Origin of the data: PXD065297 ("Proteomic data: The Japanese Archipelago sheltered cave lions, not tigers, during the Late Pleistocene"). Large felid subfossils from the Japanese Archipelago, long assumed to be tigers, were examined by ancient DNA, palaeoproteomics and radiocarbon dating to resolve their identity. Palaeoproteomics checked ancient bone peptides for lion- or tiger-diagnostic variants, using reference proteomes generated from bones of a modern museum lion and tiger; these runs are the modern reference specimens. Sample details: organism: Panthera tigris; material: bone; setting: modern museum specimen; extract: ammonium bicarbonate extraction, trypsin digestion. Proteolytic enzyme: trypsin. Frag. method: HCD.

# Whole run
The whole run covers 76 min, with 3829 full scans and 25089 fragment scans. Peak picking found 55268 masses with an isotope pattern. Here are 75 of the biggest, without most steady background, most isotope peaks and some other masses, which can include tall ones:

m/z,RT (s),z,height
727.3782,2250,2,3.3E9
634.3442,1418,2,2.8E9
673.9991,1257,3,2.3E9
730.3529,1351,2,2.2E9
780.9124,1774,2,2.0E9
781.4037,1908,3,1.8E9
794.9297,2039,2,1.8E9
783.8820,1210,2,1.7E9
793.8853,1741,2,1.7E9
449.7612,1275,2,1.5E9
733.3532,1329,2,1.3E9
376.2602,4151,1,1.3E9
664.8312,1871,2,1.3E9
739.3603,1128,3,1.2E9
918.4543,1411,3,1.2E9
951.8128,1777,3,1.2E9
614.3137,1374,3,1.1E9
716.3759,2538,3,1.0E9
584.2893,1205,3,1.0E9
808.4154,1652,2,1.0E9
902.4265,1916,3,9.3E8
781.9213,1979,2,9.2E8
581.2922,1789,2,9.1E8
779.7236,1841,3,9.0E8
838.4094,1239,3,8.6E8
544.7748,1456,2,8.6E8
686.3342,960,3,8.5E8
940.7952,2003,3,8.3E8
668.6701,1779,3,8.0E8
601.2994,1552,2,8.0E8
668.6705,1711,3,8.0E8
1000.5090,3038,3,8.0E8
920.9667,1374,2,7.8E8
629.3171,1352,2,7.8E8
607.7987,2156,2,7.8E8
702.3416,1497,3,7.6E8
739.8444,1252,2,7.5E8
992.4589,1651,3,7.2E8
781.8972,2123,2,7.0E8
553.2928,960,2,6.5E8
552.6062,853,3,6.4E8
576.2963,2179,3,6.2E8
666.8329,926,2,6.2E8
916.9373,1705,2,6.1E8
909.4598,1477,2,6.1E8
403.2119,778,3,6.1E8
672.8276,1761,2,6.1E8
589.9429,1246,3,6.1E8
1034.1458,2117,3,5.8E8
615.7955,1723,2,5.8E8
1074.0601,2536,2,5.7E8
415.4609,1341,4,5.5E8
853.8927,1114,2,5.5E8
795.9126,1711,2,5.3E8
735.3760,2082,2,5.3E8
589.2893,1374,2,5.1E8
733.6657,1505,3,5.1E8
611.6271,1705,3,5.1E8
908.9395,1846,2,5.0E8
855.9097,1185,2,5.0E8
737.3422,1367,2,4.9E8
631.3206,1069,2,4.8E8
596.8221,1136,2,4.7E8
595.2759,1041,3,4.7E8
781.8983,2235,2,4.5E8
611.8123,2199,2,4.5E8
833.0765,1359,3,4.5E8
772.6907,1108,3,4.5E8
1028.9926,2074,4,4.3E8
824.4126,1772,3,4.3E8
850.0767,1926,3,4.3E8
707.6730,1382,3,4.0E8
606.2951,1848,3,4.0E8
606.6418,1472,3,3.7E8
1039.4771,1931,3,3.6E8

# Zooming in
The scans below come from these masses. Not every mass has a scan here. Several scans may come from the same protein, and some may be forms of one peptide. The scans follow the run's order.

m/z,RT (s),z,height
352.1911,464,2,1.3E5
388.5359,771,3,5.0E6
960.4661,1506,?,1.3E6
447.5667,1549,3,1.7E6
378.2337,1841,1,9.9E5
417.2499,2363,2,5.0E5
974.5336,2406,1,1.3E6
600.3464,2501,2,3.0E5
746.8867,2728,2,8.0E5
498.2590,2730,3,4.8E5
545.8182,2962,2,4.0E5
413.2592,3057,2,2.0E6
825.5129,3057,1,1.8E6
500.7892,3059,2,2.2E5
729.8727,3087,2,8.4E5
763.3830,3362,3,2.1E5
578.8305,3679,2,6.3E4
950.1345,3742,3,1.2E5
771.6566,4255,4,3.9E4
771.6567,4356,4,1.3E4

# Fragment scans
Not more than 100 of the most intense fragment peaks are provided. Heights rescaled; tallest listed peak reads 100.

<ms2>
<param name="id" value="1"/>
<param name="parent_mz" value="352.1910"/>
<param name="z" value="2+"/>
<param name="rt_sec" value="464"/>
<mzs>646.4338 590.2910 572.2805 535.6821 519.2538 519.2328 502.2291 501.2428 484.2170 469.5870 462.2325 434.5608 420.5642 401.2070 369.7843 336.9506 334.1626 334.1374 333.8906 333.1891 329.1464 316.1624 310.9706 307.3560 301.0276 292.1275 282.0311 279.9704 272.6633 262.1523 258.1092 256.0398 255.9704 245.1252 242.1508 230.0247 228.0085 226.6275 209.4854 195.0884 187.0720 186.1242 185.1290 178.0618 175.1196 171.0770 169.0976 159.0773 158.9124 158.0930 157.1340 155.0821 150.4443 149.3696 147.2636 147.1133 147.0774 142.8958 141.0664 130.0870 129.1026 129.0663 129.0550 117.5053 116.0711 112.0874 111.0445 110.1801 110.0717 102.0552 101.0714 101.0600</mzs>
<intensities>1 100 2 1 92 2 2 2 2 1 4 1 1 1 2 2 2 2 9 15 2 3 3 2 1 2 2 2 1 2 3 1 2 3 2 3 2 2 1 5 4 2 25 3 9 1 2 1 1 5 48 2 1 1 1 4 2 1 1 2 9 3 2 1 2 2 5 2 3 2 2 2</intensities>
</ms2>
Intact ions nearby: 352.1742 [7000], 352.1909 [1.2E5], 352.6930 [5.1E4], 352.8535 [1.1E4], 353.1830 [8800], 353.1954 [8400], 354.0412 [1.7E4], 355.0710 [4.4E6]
Call: IAGEASR [secure, 99%]
From: Histone H2B (H2BC3, A0A8C8XCZ3, Panthera leo)
Fragment matches: 101.0714 = int(AG-28) | 102.0552 = imm E | 112.0874 = imm R-17 | 129.0663 = int(AG) | 141.0664 = int(AS-18) | 157.1340 = a2 | 158.0930 = y1-17 | 159.0773 = int(AS) | 175.1196 = y1 | 185.1290 = b2 | 187.0720 = int(GE) | 242.1508 = b3 | 245.1252 = y2-17 | 258.1092 = int(AGE) | 262.1523 = y2 | 316.1624 = y3-17 | 329.1464 = int(AGEA) | 333.1891 = y3 | 462.2325 = y4 | 501.2428 = y5-18 | 502.2291 = y5-17 | 519.2538 = y5 | 572.2805 = y6-18 | 590.2910 = y6

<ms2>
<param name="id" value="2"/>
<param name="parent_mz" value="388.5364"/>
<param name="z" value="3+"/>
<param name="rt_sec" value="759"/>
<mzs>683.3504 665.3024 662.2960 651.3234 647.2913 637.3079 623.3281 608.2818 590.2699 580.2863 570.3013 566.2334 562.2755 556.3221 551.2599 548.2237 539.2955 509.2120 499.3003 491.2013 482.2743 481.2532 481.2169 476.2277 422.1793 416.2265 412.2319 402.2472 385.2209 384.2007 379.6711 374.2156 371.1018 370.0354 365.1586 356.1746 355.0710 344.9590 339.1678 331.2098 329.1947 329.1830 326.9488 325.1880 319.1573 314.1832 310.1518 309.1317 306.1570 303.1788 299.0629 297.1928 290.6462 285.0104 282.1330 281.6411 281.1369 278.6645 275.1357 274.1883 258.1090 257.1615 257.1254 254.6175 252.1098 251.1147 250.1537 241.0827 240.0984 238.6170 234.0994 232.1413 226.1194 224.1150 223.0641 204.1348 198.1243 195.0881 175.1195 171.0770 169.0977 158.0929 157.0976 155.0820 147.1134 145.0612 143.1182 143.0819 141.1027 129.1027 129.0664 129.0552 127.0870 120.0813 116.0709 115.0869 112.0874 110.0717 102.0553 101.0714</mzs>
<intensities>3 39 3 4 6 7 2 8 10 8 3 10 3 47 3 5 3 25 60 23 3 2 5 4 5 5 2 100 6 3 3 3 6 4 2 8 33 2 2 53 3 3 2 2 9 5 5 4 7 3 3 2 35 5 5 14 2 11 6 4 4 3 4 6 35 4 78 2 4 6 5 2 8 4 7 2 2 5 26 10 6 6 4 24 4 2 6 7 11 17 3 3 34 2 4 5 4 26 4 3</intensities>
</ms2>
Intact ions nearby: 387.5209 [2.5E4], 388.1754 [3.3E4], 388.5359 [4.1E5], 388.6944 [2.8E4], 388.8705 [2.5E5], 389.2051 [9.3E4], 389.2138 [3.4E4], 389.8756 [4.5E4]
Call: TGHPGSAGPAGVR [favoured, 75%] or another sequence or form [outside chance, 25%]
Fragment matches: 101.0714 = int(AG-28) | 110.0717 = imm H | 112.0874 = imm R-17 | 127.0870 = int(PG-28) | 129.0664 = int(AG) | 129.1027 = int(GV-28) | 141.1027 = int(PA-28) | 145.0612 = int(GS) | 155.0820 = int(PG) | 157.0976 = int(GV) | 158.0929 = y1-17 | 169.0977 = int(PA) | 175.1195 = y1 | 195.0881 = int(GH) | 226.1194 = int(AGP) | 250.1537 = y5^2+ | 257.1615 = y2-17 | 274.1883 = y2 | 278.6645 = y6^2+ | 314.1832 = y7^2+ | 325.1880 = int(PAGV) | 331.2098 = y3 | 385.2209 = y4-17 | 402.2472 = y4 | 482.2743 = y5-17 | 499.3003 = y5 | 539.2955 = y6-17 | 556.3221 = y6 | 580.2863 = a7 | 590.2699 = b7-18 | 608.2818 = b7 | 637.3079 = a8 | 647.2913 = b8-18 | 665.3024 = b8

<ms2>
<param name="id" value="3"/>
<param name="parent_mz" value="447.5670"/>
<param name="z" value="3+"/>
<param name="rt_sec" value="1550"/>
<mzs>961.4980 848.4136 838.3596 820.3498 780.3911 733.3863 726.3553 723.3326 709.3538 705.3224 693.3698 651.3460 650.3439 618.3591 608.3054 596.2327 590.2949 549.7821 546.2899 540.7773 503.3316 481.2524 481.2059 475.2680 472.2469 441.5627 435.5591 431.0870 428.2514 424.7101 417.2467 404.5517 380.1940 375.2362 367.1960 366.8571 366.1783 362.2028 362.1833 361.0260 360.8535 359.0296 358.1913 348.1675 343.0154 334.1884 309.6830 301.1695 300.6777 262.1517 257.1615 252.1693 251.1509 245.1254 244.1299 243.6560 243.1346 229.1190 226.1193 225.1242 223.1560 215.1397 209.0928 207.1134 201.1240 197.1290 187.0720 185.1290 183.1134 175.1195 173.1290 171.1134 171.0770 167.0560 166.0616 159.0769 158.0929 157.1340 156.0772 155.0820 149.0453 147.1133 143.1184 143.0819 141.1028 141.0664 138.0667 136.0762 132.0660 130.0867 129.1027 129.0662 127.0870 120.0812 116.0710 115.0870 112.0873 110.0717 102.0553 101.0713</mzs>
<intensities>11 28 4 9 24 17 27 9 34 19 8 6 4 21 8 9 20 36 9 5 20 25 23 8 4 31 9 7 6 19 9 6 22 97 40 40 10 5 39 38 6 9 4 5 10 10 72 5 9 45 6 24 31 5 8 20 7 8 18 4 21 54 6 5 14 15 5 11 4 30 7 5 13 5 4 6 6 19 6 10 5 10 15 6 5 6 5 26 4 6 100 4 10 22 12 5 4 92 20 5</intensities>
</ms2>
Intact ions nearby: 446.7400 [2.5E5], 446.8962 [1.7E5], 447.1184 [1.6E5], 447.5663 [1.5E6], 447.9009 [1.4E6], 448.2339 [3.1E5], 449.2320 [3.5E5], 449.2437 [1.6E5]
Call: ELHLDN[+0.9840]N[+0.9840]KLSR [secure, 99%]
From: Biglycan (BGN, A0A8C8XXM3, Panthera leo)
Fragment matches: 102.0553 = a1 | 110.0717 = imm H | 112.0873 = imm R-17 | 158.0929 = y1-17 | 173.1290 = int(LS-28) | 175.1195 = y1 | 183.1134 = int(LS-18) | 201.1240 = int(LS) | 215.1397 = a2 | 223.1560 = int(LH-28) | 225.1242 = b2-18 | 229.1190 = int(LD) | 243.1346 = b2 | 243.6560 = y4-17^2+ | 244.1299 = int(N[+0.9840]K) | 245.1254 = y2-17 | 251.1509 = int(LH) | 252.1693 = y4^2+ | 262.1517 = y2 | 300.6777 = y5-18^2+ | 301.1695 = y5-17^2+ | 309.6830 = y5^2+ | 358.1913 = y6-18^2+ | 362.1833 = b3-18 | 366.1783 = int(HLD) | 366.8571 = y9^3+ | 367.1960 = y6^2+ | 375.2362 = y3 | 380.1940 = b3 | 404.5517 = y10^3+ | 424.7101 = y7^2+ | 441.5627 = prec-18^3+ | 472.2469 = y8-18^2+ | 475.2680 = b4-18 | 481.2059 = int(HLDN[+0.9840]) | 481.2524 = y8^2+ | 503.3316 = y4 | 540.7773 = y9-18^2+ | 549.7821 = y9^2+ | 590.2949 = b5-18 | 608.3054 = b5 | 618.3591 = y5 | 705.3224 = b6-18 | 723.3326 = b6 | 733.3863 = y6 | 820.3498 = b7-18 | 838.3596 = b7 | 848.4136 = y7 | 961.4980 = y8

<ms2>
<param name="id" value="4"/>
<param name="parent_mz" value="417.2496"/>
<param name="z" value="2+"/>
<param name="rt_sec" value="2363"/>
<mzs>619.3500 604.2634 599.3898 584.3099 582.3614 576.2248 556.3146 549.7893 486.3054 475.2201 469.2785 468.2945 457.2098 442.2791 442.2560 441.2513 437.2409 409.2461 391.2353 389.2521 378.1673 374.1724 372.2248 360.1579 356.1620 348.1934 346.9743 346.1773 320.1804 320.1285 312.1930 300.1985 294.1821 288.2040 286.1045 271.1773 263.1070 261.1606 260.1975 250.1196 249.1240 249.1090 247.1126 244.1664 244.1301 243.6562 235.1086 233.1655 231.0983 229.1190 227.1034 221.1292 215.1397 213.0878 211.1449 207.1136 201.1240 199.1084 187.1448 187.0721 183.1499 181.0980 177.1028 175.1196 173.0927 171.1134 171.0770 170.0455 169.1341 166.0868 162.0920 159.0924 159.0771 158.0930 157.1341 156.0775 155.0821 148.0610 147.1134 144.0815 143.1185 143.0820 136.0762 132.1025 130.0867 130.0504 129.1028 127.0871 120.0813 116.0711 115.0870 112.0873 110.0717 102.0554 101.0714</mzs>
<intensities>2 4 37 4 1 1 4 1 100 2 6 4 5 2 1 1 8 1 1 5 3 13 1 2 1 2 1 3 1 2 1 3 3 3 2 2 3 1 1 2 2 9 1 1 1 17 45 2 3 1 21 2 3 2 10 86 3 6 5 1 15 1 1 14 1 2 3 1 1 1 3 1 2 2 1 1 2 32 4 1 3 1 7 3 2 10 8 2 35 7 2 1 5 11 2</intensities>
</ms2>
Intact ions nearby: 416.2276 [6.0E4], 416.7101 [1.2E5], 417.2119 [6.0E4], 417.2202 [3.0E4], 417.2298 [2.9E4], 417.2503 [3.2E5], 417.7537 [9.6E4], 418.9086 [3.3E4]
Call: SFLPTLR [secure, 98%]
From: Biglycan (BGN, A0A8C8XXM3, Panthera leo)
Fragment matches: 112.0873 = imm R-17 | 120.0813 = imm F | 158.0930 = y1-17 | 171.1134 = int(PT-28) | 175.1196 = y1 | 181.0980 = int(PT-18) | 183.1499 = int(LP-28) | 187.1448 = int(TL-28) | 199.1084 = int(PT) | 207.1136 = a2 | 211.1449 = int(LP) | 215.1397 = int(TL) | 233.1655 = int(FL-28) | 235.1086 = b2 | 243.6562 = y4^2+ | 261.1606 = int(FL) | 271.1773 = y2-17 | 288.2040 = y2 | 294.1821 = int(LPT-18) | 300.1985 = y5^2+ | 312.1930 = int(LPT) | 348.1934 = b3 | 372.2248 = y3-17 | 389.2521 = y3 | 468.2945 = y4-18 | 469.2785 = y4-17 | 486.3054 = y4 | 582.3614 = y5-17 | 599.3898 = y5

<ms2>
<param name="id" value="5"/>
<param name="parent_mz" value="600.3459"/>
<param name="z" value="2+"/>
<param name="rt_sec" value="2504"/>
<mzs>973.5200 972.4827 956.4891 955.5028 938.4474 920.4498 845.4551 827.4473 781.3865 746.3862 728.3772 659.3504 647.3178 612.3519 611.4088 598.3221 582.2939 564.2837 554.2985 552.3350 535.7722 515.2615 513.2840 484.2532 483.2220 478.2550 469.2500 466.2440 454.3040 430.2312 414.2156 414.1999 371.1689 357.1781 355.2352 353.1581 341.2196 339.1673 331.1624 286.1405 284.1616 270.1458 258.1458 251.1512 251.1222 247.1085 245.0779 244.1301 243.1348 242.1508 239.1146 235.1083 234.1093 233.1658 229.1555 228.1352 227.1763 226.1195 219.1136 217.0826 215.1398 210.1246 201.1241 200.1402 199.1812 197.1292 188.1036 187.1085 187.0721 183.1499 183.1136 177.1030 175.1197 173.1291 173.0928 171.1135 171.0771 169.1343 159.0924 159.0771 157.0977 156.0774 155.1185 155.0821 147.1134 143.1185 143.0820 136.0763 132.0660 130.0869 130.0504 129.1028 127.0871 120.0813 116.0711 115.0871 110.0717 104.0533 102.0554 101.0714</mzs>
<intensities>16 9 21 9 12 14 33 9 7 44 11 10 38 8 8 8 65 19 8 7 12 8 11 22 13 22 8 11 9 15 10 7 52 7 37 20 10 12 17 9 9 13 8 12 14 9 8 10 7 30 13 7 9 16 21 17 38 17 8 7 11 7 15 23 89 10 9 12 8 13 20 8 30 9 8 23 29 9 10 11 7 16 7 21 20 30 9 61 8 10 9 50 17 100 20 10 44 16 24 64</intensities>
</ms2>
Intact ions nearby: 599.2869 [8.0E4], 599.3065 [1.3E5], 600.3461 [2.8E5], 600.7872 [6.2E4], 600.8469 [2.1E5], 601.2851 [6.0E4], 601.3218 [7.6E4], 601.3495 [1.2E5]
Call: LLQVVYLHTN [secure, 99%]
From: Biglycan (BGN, A0A8C8XXM3, Panthera leo)
Fragment matches: 101.0714 = imm Q | 110.0717 = imm H | 136.0763 = imm Y | 199.1812 = a2 | 217.0826 = y2-17 | 227.1763 = b2 | 234.1093 = y2 | 341.2196 = int(LQV) | 353.1581 = y3-18 | 355.2352 = b3 | 371.1689 = y3 | 414.2156 = int(YLH) | 454.3040 = b4 | 466.2440 = y4-18 | 478.2550 = y8-18^2+ | 484.2532 = y4 | 513.2840 = int(VYLH) | 515.2615 = int(YLHT) | 647.3178 = y5 | 728.3772 = y6-18 | 746.3862 = y6 | 827.4473 = y7-18 | 845.4551 = y7 | 955.5028 = y8-18 | 956.4891 = y8-17 | 973.5200 = y8

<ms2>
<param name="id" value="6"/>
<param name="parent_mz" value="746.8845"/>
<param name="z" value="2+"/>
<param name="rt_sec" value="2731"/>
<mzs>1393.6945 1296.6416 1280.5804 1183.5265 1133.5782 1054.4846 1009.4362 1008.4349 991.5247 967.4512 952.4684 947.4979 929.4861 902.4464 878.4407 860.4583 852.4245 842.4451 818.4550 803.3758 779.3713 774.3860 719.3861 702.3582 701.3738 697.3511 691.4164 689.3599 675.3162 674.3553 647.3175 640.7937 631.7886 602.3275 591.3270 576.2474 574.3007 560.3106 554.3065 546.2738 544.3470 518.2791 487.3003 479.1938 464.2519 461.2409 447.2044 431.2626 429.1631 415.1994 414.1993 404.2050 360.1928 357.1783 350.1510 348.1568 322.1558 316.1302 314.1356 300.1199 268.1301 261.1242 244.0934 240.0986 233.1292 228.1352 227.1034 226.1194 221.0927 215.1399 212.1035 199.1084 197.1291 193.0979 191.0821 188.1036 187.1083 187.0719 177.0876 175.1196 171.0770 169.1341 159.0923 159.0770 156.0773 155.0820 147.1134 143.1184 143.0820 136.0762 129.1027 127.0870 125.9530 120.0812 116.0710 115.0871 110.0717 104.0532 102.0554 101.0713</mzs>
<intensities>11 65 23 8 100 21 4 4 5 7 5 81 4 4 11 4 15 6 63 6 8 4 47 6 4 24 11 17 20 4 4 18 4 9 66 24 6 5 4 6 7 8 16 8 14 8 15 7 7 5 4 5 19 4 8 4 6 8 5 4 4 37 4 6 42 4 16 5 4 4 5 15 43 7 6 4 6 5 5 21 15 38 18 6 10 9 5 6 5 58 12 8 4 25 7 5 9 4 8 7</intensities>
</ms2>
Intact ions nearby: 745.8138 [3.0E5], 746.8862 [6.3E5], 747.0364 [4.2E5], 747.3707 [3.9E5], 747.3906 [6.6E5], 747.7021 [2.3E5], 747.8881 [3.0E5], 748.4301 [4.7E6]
Call: VPYWEVQPATFR [secure, 99%]
From: Biglycan (BGN, A0A8C8XXM3, Panthera leo)
Fragment matches: 101.0713 = imm Q | 102.0554 = imm E | 120.0812 = imm F | 136.0762 = imm Y | 159.0923 = imm W | 169.1341 = a2 | 175.1196 = y1 | 197.1291 = b2 | 226.1194 = int(QP) | 228.1352 = int(VQ) | 233.1292 = int(PY-28) | 261.1242 = int(PY) | 316.1302 = int(WE) | 322.1558 = int(YW-28) | 350.1510 = int(YW) | 357.1783 = int(EVQ) | 360.1928 = b3 | 415.1994 = int(WEV) | 447.2044 = int(PYW) | 479.1938 = int(YWE) | 518.2791 = a4 | 546.2738 = b4 | 574.3007 = y5-17 | 576.2474 = int(PYWE) | 591.3270 = y5 | 647.3175 = a5 | 675.3162 = b5 | 697.3511 = y11^2+ | 701.3738 = y6-18 | 702.3582 = y6-17 | 719.3861 = y6 | 774.3860 = b6 | 803.3758 = int(PYWEVQ) | 818.4550 = y7 | 902.4464 = b7 | 929.4861 = y8-18 | 947.4979 = y8 | 1133.5782 = y9 | 1296.6416 = y10 | 1393.6945 = y11

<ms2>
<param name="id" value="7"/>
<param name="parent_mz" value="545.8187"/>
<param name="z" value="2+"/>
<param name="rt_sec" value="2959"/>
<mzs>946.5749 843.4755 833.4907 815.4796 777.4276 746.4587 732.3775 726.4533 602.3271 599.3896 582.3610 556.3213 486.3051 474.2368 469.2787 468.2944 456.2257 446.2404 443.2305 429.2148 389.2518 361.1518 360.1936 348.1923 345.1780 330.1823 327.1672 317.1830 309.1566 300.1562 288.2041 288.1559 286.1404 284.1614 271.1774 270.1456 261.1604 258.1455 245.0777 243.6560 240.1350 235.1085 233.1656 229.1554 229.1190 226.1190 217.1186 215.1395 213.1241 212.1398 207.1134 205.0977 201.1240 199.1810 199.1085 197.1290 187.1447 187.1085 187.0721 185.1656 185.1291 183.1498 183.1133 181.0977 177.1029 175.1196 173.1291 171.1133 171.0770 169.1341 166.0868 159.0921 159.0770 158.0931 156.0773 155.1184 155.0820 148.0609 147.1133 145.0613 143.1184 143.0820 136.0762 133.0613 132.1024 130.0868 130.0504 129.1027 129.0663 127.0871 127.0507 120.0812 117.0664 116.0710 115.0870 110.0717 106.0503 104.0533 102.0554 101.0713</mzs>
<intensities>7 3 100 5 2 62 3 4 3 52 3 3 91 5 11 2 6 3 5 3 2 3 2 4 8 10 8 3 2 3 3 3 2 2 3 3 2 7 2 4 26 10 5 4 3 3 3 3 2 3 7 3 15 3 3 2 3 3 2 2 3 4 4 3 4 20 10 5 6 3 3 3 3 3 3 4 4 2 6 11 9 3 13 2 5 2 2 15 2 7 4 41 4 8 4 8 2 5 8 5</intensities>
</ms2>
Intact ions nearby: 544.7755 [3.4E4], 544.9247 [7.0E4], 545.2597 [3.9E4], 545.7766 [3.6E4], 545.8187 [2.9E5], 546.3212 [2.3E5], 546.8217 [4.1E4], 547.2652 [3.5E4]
Relative to scan 4, the neutral mass is about 257.14 Da heavier. The peaks in common include scan 4's y1, y2, y3, y4 and y5.
Call: GSLSFLPTLR [secure, 99%]
From: Biglycan (BGN, A0A8C8XXM3, Panthera leo)
Fragment matches: 117.0664 = a2 | 120.0812 = imm F | 127.0507 = b2-18 | 145.0613 = b2 | 158.0931 = y1-17 | 171.1133 = int(PT-28) | 173.1291 = int(SL-28) | 175.1196 = y1 | 181.0977 = int(PT-18) | 183.1133 = int(SL-18) | 187.1447 = int(TL-28) | 197.1290 = int(TL-18) | 199.1085 = int(PT) | 201.1240 = int(SL) | 207.1134 = int(SF-28) | 215.1395 = int(TL) | 233.1656 = int(FL-28) | 235.1085 = int(SF) | 240.1350 = b3-18 | 258.1455 = b3 | 261.1604 = int(FL) | 270.1456 = int(SLS-18) | 271.1774 = y2-17 | 288.1559 = int(SLS) | 288.2041 = y2 | 317.1830 = a4 | 327.1672 = b4-18 | 330.1823 = int(LSF-18) | 345.1780 = b4 | 348.1923 = int(LSF) | 389.2518 = y3 | 468.2944 = y4-18 | 469.2787 = y4-17 | 474.2368 = b5-18 | 486.3051 = y4 | 582.3610 = y5-17 | 599.3896 = y5 | 746.4587 = y6 | 815.4796 = y7-18 | 833.4907 = y7 | 946.5749 = y8

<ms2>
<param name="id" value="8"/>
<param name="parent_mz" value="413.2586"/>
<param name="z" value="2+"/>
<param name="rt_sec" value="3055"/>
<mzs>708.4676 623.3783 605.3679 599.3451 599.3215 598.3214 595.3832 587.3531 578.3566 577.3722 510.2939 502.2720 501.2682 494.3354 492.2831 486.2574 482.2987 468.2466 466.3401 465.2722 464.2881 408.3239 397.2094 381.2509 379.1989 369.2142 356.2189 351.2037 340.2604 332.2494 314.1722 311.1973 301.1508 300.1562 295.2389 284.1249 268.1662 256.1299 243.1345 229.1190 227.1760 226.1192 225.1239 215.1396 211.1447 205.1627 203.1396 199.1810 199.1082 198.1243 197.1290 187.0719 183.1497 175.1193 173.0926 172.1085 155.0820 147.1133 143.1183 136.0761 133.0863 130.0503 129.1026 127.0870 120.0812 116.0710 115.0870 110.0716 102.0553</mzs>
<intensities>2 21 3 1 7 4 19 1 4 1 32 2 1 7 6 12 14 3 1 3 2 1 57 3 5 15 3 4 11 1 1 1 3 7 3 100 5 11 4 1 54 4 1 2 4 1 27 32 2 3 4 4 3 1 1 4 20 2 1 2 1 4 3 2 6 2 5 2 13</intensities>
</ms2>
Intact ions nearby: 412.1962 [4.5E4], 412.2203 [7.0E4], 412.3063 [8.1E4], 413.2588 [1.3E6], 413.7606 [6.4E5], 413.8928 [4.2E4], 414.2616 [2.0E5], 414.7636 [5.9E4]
Call: LLLPGELA [probable, 95%]
From: Histone H2B (H2BC3, A0A8C8XCZ3, Panthera leo)
Fragment matches: 102.0553 = imm E | 199.1810 = a2 | 203.1396 = y2 | 227.1760 = b2 | 268.1662 = int(LPG) | 284.1249 = int(PGE) | 300.1562 = int(GEL) | 314.1722 = y3-18 | 340.2604 = b3 | 381.2509 = int(LLPG) | 397.2094 = int(LPGE) | 466.3401 = a5 | 468.2466 = y5-18 | 486.2574 = y5 | 494.3354 = b5 | 595.3832 = a6 | 599.3451 = y6 | 605.3679 = b6-18 | 623.3783 = b6

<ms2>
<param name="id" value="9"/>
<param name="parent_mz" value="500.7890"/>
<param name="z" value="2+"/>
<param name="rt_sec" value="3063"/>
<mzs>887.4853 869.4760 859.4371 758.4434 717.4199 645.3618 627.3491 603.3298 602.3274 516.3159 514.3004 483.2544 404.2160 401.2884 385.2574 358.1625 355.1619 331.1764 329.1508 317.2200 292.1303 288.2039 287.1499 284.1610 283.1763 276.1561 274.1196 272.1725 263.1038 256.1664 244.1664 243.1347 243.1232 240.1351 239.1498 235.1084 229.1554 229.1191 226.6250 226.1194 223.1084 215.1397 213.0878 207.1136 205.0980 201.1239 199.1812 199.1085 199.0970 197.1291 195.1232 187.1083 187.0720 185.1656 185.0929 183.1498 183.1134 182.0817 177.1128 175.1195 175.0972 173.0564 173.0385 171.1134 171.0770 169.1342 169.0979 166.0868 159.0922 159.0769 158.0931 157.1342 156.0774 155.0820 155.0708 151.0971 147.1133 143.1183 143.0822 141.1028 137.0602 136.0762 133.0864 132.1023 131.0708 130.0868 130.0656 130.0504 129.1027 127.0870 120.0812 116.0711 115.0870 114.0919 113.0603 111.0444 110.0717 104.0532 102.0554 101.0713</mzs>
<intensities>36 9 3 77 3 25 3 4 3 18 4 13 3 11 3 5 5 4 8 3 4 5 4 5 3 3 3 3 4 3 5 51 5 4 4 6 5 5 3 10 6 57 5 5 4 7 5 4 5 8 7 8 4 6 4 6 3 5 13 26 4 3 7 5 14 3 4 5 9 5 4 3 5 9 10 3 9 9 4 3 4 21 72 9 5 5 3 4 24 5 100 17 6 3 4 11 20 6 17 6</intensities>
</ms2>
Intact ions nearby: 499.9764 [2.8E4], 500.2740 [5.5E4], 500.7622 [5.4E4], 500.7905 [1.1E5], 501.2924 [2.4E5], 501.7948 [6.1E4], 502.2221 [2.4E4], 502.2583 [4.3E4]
Call: IELEDLLR [secure, 99%]
From: Biglycan (BGN, A0A8C8XXM3, Panthera leo)
Fragment matches: 102.0554 = imm E | 158.0931 = y1-17 | 175.1195 = y1 | 215.1397 = a2 | 243.1347 = b2 | 288.2039 = y2 | 358.1625 = int(LED) | 401.2884 = y3 | 516.3159 = y4 | 627.3491 = y5-18 | 645.3618 = y5 | 758.4434 = y6 | 869.4760 = y7-18 | 887.4853 = y7

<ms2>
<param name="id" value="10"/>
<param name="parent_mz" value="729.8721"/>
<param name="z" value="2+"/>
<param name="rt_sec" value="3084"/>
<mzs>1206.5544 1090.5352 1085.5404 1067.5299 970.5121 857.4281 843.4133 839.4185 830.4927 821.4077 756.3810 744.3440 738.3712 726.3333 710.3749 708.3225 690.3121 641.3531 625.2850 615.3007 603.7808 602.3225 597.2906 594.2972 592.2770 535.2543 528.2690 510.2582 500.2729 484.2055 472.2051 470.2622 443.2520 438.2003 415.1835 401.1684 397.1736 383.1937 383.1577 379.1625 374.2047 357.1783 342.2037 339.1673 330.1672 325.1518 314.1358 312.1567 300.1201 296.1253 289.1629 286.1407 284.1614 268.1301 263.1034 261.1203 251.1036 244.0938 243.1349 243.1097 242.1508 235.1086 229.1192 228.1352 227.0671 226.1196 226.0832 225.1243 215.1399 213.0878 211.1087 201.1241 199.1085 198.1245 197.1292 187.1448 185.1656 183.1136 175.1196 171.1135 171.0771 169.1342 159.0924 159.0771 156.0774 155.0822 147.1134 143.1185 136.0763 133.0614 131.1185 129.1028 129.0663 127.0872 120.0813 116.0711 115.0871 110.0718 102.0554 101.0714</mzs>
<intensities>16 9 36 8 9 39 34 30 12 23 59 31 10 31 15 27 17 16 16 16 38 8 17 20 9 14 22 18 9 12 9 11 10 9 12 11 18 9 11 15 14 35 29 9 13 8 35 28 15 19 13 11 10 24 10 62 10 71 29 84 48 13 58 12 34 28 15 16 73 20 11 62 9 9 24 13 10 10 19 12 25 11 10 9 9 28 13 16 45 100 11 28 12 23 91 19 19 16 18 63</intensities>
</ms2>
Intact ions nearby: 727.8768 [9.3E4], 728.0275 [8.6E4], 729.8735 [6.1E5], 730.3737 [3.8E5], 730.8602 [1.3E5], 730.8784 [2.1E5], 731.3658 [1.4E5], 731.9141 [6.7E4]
Call: EISPDTTLLDLQN [secure, 98%]
From: Biglycan (BGN, A0A8C8XXM3, Panthera leo)
Fragment matches: 101.0714 = imm Q | 102.0554 = a1 | 133.0614 = y1 | 215.1399 = a2 | 225.1243 = b2-18 | 243.1097 = y2-18 | 243.1349 = b2 | 244.0938 = y2-17 | 261.1203 = y2 | 296.1253 = int(PDT-18) | 300.1201 = int(SPD) | 312.1567 = b3-18 | 314.1358 = int(PDT) | 330.1672 = b3 | 342.2037 = int(LLD) | 357.1783 = y3-17 | 374.2047 = y3 | 401.1684 = int(SPDT) | 415.1835 = int(PDTT) | 443.2520 = int(TLLD) | 470.2622 = int(LDLQ) | 472.2051 = y4-17 | 528.2690 = int(PDTTL) | 602.3225 = y5 | 625.2850 = b6-18 | 641.3531 = int(PDTTLL) | 726.3333 = b7-18 | 744.3440 = b7 | 839.4185 = b8-18 | 857.4281 = b8 | 970.5121 = b9 | 1067.5299 = b10-18 | 1085.5404 = b10

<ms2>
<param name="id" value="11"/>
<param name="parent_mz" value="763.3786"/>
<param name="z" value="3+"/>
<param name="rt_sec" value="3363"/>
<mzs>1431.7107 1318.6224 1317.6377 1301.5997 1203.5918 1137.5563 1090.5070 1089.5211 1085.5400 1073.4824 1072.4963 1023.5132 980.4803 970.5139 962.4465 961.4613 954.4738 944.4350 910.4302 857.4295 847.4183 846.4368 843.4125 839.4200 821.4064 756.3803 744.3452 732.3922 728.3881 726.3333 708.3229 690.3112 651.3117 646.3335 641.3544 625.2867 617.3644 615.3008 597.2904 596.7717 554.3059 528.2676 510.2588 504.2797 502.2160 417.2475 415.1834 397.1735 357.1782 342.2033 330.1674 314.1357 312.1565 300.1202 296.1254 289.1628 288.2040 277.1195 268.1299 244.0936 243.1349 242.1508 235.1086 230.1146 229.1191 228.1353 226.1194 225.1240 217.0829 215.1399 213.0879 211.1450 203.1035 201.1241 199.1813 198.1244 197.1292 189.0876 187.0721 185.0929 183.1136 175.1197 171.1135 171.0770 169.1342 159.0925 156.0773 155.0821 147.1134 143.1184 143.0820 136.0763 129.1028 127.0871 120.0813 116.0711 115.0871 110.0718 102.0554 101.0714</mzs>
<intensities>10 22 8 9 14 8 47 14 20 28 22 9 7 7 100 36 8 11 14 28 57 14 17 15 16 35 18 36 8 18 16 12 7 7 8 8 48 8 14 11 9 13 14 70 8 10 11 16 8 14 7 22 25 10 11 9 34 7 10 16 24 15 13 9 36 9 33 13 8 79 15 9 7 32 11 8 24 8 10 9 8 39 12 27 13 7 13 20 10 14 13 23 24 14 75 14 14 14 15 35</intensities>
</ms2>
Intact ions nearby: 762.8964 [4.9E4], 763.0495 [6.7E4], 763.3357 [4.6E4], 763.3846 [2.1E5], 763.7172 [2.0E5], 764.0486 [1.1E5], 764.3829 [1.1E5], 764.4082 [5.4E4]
Relative to scan 10, the neutral mass is about 829.38 Da heavier. Shared peaks include scan 10's b2, b3, b7, b8, b9 and b10. Shifted by that mass: that scan's y1 to 962.4465 (y8 here), y2 to 1090.5070 (y9 here), y3 to 1203.5918 (y10 here), y5 to 1431.7107 (y12 here).
Call: EISPDTTLLDLQN[+0.9840]N[+0.9840]DISELR [favoured, 65%] or EISPDTTLLDLQ[+0.9840]NN[+0.9840]DISELR [outside chance, 30%] or EISPDTTLLDLQ[+0.9840]N[+0.9840]NDISELR [outside chance, 5%]
From: Biglycan (BGN, A0A8C8XXM3, Panthera leo)
Fragment matches for the leading candidate: 101.0714 = imm Q | 102.0554 = a1 | 175.1197 = y1 | 183.1136 = int(IS-18) | 185.0929 = int(SP) | 189.0876 = int(DT-28) | 201.1241 = int(IS) | 203.1035 = int(TT) | 213.0879 = int(PD) | 215.1399 = a2 | 217.0829 = int(DT) | 225.1240 = b2-18 | 229.1191 = int(LD) | 242.1508 = int(LQ) | 243.1349 = b2 | 244.0936 = int(QN[+0.9840]) | 288.2040 = y2 | 296.1254 = int(PDT-18) | 300.1202 = int(SPD) | 312.1565 = b3-18 | 314.1357 = int(PDT) | 330.1674 = b3 | 342.2033 = int(LLD) | 357.1782 = int(DLQ) | 415.1834 = int(PDTT) | 417.2475 = y3 | 504.2797 = y4 | 528.2676 = int(PDTTL) | 617.3644 = y5 | 625.2867 = b6-18 | 641.3544 = int(PDTTLL) | 726.3333 = b7-18 | 732.3922 = y6 | 744.3452 = b7 | 839.4200 = b8-18 | 847.4183 = y7 | 857.4295 = b8 | 944.4350 = y8-18 | 962.4465 = y8 | 970.5139 = b9 | 1072.4963 = y9-18 | 1073.4824 = y9-17 | 1085.5400 = b10 | 1090.5070 = y9 | 1203.5918 = y10 | 1301.5997 = y11-17 | 1318.6224 = y11 | 1431.7107 = y12

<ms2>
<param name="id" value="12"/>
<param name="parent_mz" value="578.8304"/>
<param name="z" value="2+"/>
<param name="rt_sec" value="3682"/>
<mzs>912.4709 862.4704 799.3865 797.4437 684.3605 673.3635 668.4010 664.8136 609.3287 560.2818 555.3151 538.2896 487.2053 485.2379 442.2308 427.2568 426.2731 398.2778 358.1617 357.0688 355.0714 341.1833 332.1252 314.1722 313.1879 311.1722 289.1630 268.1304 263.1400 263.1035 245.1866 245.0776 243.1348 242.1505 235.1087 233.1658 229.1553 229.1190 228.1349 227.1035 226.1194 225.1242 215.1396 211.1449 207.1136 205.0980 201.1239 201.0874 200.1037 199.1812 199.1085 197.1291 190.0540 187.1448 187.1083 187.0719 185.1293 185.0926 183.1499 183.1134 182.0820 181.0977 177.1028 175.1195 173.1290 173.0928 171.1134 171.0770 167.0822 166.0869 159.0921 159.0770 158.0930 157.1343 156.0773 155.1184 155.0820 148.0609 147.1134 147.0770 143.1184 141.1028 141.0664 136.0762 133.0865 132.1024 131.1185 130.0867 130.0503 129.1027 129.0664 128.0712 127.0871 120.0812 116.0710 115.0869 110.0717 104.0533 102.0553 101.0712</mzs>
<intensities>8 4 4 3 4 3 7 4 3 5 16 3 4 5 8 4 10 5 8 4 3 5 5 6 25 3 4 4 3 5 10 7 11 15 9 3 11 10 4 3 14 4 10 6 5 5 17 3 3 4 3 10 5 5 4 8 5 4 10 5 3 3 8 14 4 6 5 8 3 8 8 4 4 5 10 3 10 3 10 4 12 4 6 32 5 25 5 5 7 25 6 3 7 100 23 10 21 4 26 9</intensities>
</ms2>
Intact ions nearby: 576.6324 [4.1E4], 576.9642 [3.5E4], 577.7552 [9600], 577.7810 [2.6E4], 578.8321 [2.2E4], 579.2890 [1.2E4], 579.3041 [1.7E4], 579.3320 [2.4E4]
Call: IQAIELEDLL [probable, 90%]
From: Biglycan (BGN, A0A8C8XXM3, Panthera leo)
Fragment matches: 101.0712 = imm Q | 102.0553 = imm E | 132.1024 = y1 | 225.1242 = b2-17 | 242.1505 = b2 | 245.1866 = y2 | 313.1879 = b3 | 398.2778 = a4 | 426.2731 = b4 | 538.2896 = b5-17 | 555.3151 = b5 | 668.4010 = b6 | 797.4437 = b7 | 912.4709 = b8

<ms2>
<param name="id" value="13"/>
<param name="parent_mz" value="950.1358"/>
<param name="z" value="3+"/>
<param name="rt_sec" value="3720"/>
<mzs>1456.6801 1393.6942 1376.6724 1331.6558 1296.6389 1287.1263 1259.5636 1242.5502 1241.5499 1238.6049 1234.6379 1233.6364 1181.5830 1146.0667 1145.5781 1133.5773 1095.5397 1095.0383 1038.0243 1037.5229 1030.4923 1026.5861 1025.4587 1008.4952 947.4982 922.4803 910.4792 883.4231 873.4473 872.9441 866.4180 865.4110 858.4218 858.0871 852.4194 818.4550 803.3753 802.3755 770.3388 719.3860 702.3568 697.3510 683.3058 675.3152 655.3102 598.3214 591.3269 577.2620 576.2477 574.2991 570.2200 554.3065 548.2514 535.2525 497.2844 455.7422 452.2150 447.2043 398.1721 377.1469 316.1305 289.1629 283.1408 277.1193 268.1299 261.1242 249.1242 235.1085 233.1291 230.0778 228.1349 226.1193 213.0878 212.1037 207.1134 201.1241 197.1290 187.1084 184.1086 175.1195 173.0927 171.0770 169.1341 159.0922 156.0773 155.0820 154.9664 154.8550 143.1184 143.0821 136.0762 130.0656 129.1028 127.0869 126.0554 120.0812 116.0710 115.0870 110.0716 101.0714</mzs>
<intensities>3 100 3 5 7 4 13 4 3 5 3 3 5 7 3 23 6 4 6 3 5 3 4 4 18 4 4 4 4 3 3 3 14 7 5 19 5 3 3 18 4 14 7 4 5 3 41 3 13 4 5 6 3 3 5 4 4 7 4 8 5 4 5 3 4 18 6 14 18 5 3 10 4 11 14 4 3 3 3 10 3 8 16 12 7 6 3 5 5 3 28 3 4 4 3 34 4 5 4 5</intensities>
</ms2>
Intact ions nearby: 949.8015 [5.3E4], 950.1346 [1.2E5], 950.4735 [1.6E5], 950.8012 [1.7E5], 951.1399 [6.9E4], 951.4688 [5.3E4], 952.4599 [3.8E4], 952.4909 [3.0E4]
Call: AYYN[+0.9840]GISLFNNPVPYWEVQPATFR picked at isotope +1 [uncertain, 50%] or AYYN[+0.9840]GISLFN[+0.9840]NPVPYWEVQPATFR [outside chance, 20%] or AYYN[+0.9840]GISLFNN[+0.9840]PVPYWEVQPATFR [outside chance, 15%]
From: Biglycan (BGN, A0A8C8XXM3, Panthera leo)
Fragment matches for the leading candidate: 101.0714 = imm Q | 120.0812 = imm F | 136.0762 = imm Y | 155.0820 = int(AT-18) | 159.0922 = imm W | 169.1341 = int(PV-28) | 173.0927 = int(AT) | 175.1195 = y1 | 184.1086 = int(NP-28) | 197.1290 = int(PV) | 201.1241 = int(IS) | 207.1134 = a2 | 212.1037 = int(NP) | 226.1193 = int(QP) | 228.1349 = int(VQ) | 233.1291 = int(PY-28) | 235.1085 = b2 | 249.1242 = int(TF) | 261.1242 = int(PY) | 316.1305 = int(WE) | 398.1721 = b3 | 447.2043 = int(PYW) | 570.2200 = b5 | 574.2991 = y5-17 | 576.2477 = int(PYWE) | 591.3269 = y5 | 655.3102 = a6 | 675.3152 = int(PYWEV) | 683.3058 = b6 | 697.3510 = y11^2+ | 702.3568 = y6-17 | 719.3860 = y6 | 770.3388 = b7 | 803.3753 = int(PYWEVQ) | 818.4550 = y7 | 865.4110 = b8-18 | 866.4180 = b8-18 13C | 883.4231 = b8 | 947.4982 = y8 | 1030.4923 = b9 | 1133.5773 = y9 | 1241.5499 = b11-17 | 1242.5502 = b11-17 13C | 1296.6389 = y10 | 1376.6724 = y11-17 | 1393.6942 = y11

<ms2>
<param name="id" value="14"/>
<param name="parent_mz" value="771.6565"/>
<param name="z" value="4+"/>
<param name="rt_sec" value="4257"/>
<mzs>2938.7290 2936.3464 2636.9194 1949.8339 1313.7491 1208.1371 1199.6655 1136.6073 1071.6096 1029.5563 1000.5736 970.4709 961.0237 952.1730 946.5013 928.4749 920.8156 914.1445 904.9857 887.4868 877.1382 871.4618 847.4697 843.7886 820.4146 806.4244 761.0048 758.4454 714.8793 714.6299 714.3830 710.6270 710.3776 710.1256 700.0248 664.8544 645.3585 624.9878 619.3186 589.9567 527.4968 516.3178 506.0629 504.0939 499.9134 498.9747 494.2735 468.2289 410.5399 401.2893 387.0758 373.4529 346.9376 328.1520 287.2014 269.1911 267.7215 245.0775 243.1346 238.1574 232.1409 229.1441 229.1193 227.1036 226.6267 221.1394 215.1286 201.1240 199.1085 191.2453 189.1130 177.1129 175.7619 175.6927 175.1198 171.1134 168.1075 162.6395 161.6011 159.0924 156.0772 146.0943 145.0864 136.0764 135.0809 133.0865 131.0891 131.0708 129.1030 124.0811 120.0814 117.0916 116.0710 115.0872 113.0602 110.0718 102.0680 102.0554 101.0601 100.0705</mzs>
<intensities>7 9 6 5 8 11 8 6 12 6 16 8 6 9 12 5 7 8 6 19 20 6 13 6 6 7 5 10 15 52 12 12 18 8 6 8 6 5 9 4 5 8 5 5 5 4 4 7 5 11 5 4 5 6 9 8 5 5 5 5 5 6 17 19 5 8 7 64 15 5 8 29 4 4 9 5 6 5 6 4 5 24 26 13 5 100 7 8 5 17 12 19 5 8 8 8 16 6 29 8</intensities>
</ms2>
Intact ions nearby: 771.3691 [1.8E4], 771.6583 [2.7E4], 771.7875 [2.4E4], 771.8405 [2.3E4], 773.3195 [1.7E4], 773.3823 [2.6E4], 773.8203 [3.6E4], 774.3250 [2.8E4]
Relative to scan 9, the neutral mass is about 2083.03 Da heavier. The peaks in common include that scan's y1, y3, y4, y5, y6 and y7.
Call: DLPETLN[+0.9840]ELHLDHN[+0.9840]KIQAIELEDLLR [uncertain, 60%] or DLPETLN[+0.9840]ELHLDHNKIQ[+0.9840]AIELEDLLR [outside chance, 20%] or DLPETLNELHLDHN[+0.9840]KIQ[+0.9840]AIELEDLLR [outside chance, 10%]
From: Biglycan (BGN, A0A8C8XXM3, Panthera leo)
Fragment matches for the leading candidate: 102.0554 = imm E | 110.0718 = imm H | 175.1198 = y1 | 201.1240 = a2 | 229.1193 = b2 | 328.1520 = int(PET) | 401.2893 = y3 | 494.2735 = int(HN[+0.9840]KI) | 516.3178 = y4 | 645.3585 = y5 | 714.6299 = y24^4+ | 714.8793 = y24^4+ 13C | 758.4454 = y6 | 877.1382 = y22^3+ | 887.4868 = y7 | 961.0237 = y16^2+ | 1000.5736 = y8 | 1029.5563 = y17^2+ | 1071.6096 = y9 | 1199.6655 = y10 | 1208.1371 = y20^2+

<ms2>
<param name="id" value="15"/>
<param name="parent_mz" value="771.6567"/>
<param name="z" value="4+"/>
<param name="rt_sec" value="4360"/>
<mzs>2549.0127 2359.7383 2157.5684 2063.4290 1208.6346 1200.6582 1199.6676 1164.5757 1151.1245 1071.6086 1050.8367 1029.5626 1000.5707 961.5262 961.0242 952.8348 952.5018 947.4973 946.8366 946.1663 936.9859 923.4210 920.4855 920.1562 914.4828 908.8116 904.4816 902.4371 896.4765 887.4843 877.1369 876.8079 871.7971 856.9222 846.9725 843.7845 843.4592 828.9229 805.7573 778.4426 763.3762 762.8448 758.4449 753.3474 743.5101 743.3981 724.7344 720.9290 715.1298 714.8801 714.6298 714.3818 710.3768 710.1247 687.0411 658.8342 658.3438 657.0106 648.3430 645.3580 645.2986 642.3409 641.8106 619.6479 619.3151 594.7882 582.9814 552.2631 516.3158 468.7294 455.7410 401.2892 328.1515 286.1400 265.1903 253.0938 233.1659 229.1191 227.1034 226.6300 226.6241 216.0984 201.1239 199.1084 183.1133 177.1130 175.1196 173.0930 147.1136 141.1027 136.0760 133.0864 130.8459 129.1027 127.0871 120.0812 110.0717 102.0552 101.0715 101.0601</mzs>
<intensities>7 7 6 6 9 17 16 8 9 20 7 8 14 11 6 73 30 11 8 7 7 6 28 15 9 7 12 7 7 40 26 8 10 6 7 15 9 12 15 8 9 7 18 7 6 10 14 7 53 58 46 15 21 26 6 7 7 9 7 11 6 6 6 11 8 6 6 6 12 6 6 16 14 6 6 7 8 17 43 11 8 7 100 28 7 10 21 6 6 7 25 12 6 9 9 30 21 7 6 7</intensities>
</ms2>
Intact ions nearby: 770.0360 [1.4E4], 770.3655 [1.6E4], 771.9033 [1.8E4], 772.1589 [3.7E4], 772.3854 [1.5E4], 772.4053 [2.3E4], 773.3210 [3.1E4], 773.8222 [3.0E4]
Relative to scan 9, this peptide measures about 2083.03 Da heavier. The peaks in common include scan 9's y1, y3, y4, y5, y6 and y7.
Call: DLPETLN[+0.9840]ELHLDHN[+0.9840]KIQAIELEDLLR [favoured, 65%] or DLPETLNELHLDHN[+0.9840]KIQAIELEDLLR picked at isotope +1 [outside chance, 20%] or another sequence or form [outside chance, 15%]
From: Biglycan (BGN, A0A8C8XXM3, Panthera leo)
Fragment matches for the leading candidate: 101.0715 = imm Q | 102.0552 = imm E | 110.0717 = imm H | 175.1196 = y1 | 201.1239 = a2 | 229.1191 = b2 | 328.1515 = int(PET) | 401.2892 = y3 | 516.3158 = y4 | 645.3580 = y5 | 714.6298 = y24^4+ | 714.8801 = y24^4+ 13C | 715.1298 = y24^4+ 13C2 | 720.9290 = y12^2+ | 758.4449 = y6 | 778.4426 = y13^2+ | 805.7573 = y20^3+ | 843.4592 = y21^3+ | 846.9725 = y14^2+ | 877.1369 = y22^3+ | 887.4843 = y7 | 904.4816 = y15^2+ | 920.1562 = y23^3+ | 920.4855 = y23^3+ 13C | 952.5018 = y24^3+ | 952.8348 = y24^3+ 13C | 961.0242 = y16^2+ | 961.5262 = y16^2+ 13C | 1000.5707 = y8 | 1029.5626 = y17^2+ | 1071.6086 = y9 | 1199.6676 = y10

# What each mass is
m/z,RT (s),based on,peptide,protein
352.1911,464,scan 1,IAGEASR,H2BC3
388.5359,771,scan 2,TGHPGSAGPAGVR (uncertain),-
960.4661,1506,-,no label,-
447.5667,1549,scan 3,ELHLDN[+0.9840]N[+0.9840]KLSR,BGN
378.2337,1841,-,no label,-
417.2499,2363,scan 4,SFLPTLR,BGN
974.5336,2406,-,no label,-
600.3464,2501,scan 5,LLQVVYLHTN,BGN
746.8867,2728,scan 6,VPYWEVQPATFR,BGN
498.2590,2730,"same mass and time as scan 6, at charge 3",VPYWEVQPATFR,BGN
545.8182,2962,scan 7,GSLSFLPTLR,BGN
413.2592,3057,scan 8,LLLPGELA,H2BC3
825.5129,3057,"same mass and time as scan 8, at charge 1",LLLPGELA,H2BC3
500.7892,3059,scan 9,IELEDLLR,BGN
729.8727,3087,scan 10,EISPDTTLLDLQN,BGN
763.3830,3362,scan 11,EISPDTTLLDLQN[+0.9840]N[+0.9840]DISELR (site uncertain),BGN
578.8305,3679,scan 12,IQAIELEDLL,BGN
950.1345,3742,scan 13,AYYN[+0.9840]GISLFNNPVPYWEVQPATFR picked at isotope +1 (modification uncertain),BGN
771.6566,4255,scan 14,DLPETLN[+0.9840]ELHLDHN[+0.9840]KIQAIELEDLLR (site uncertain),BGN
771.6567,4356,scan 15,DLPETLN[+0.9840]ELHLDHN[+0.9840]KIQAIELEDLLR (uncertain),BGN

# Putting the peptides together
- Scans 1 and 8: 2 peptides of Histone H2B (H2BC3, A0A8C8XCZ3, Panthera leo). These scans cover residues 74-80 and 101-108 of its 191 residues.
- Scans 3, 4, 5, 6, 7, 9, 10, 11, 12, 13, 14 and 15: 11 peptides of Biglycan (BGN, A0A8C8XXM3, Panthera leo). These scans cover residues 88-107, 227-252, 272-292, 302-311 and 331-354 of its 369 residues.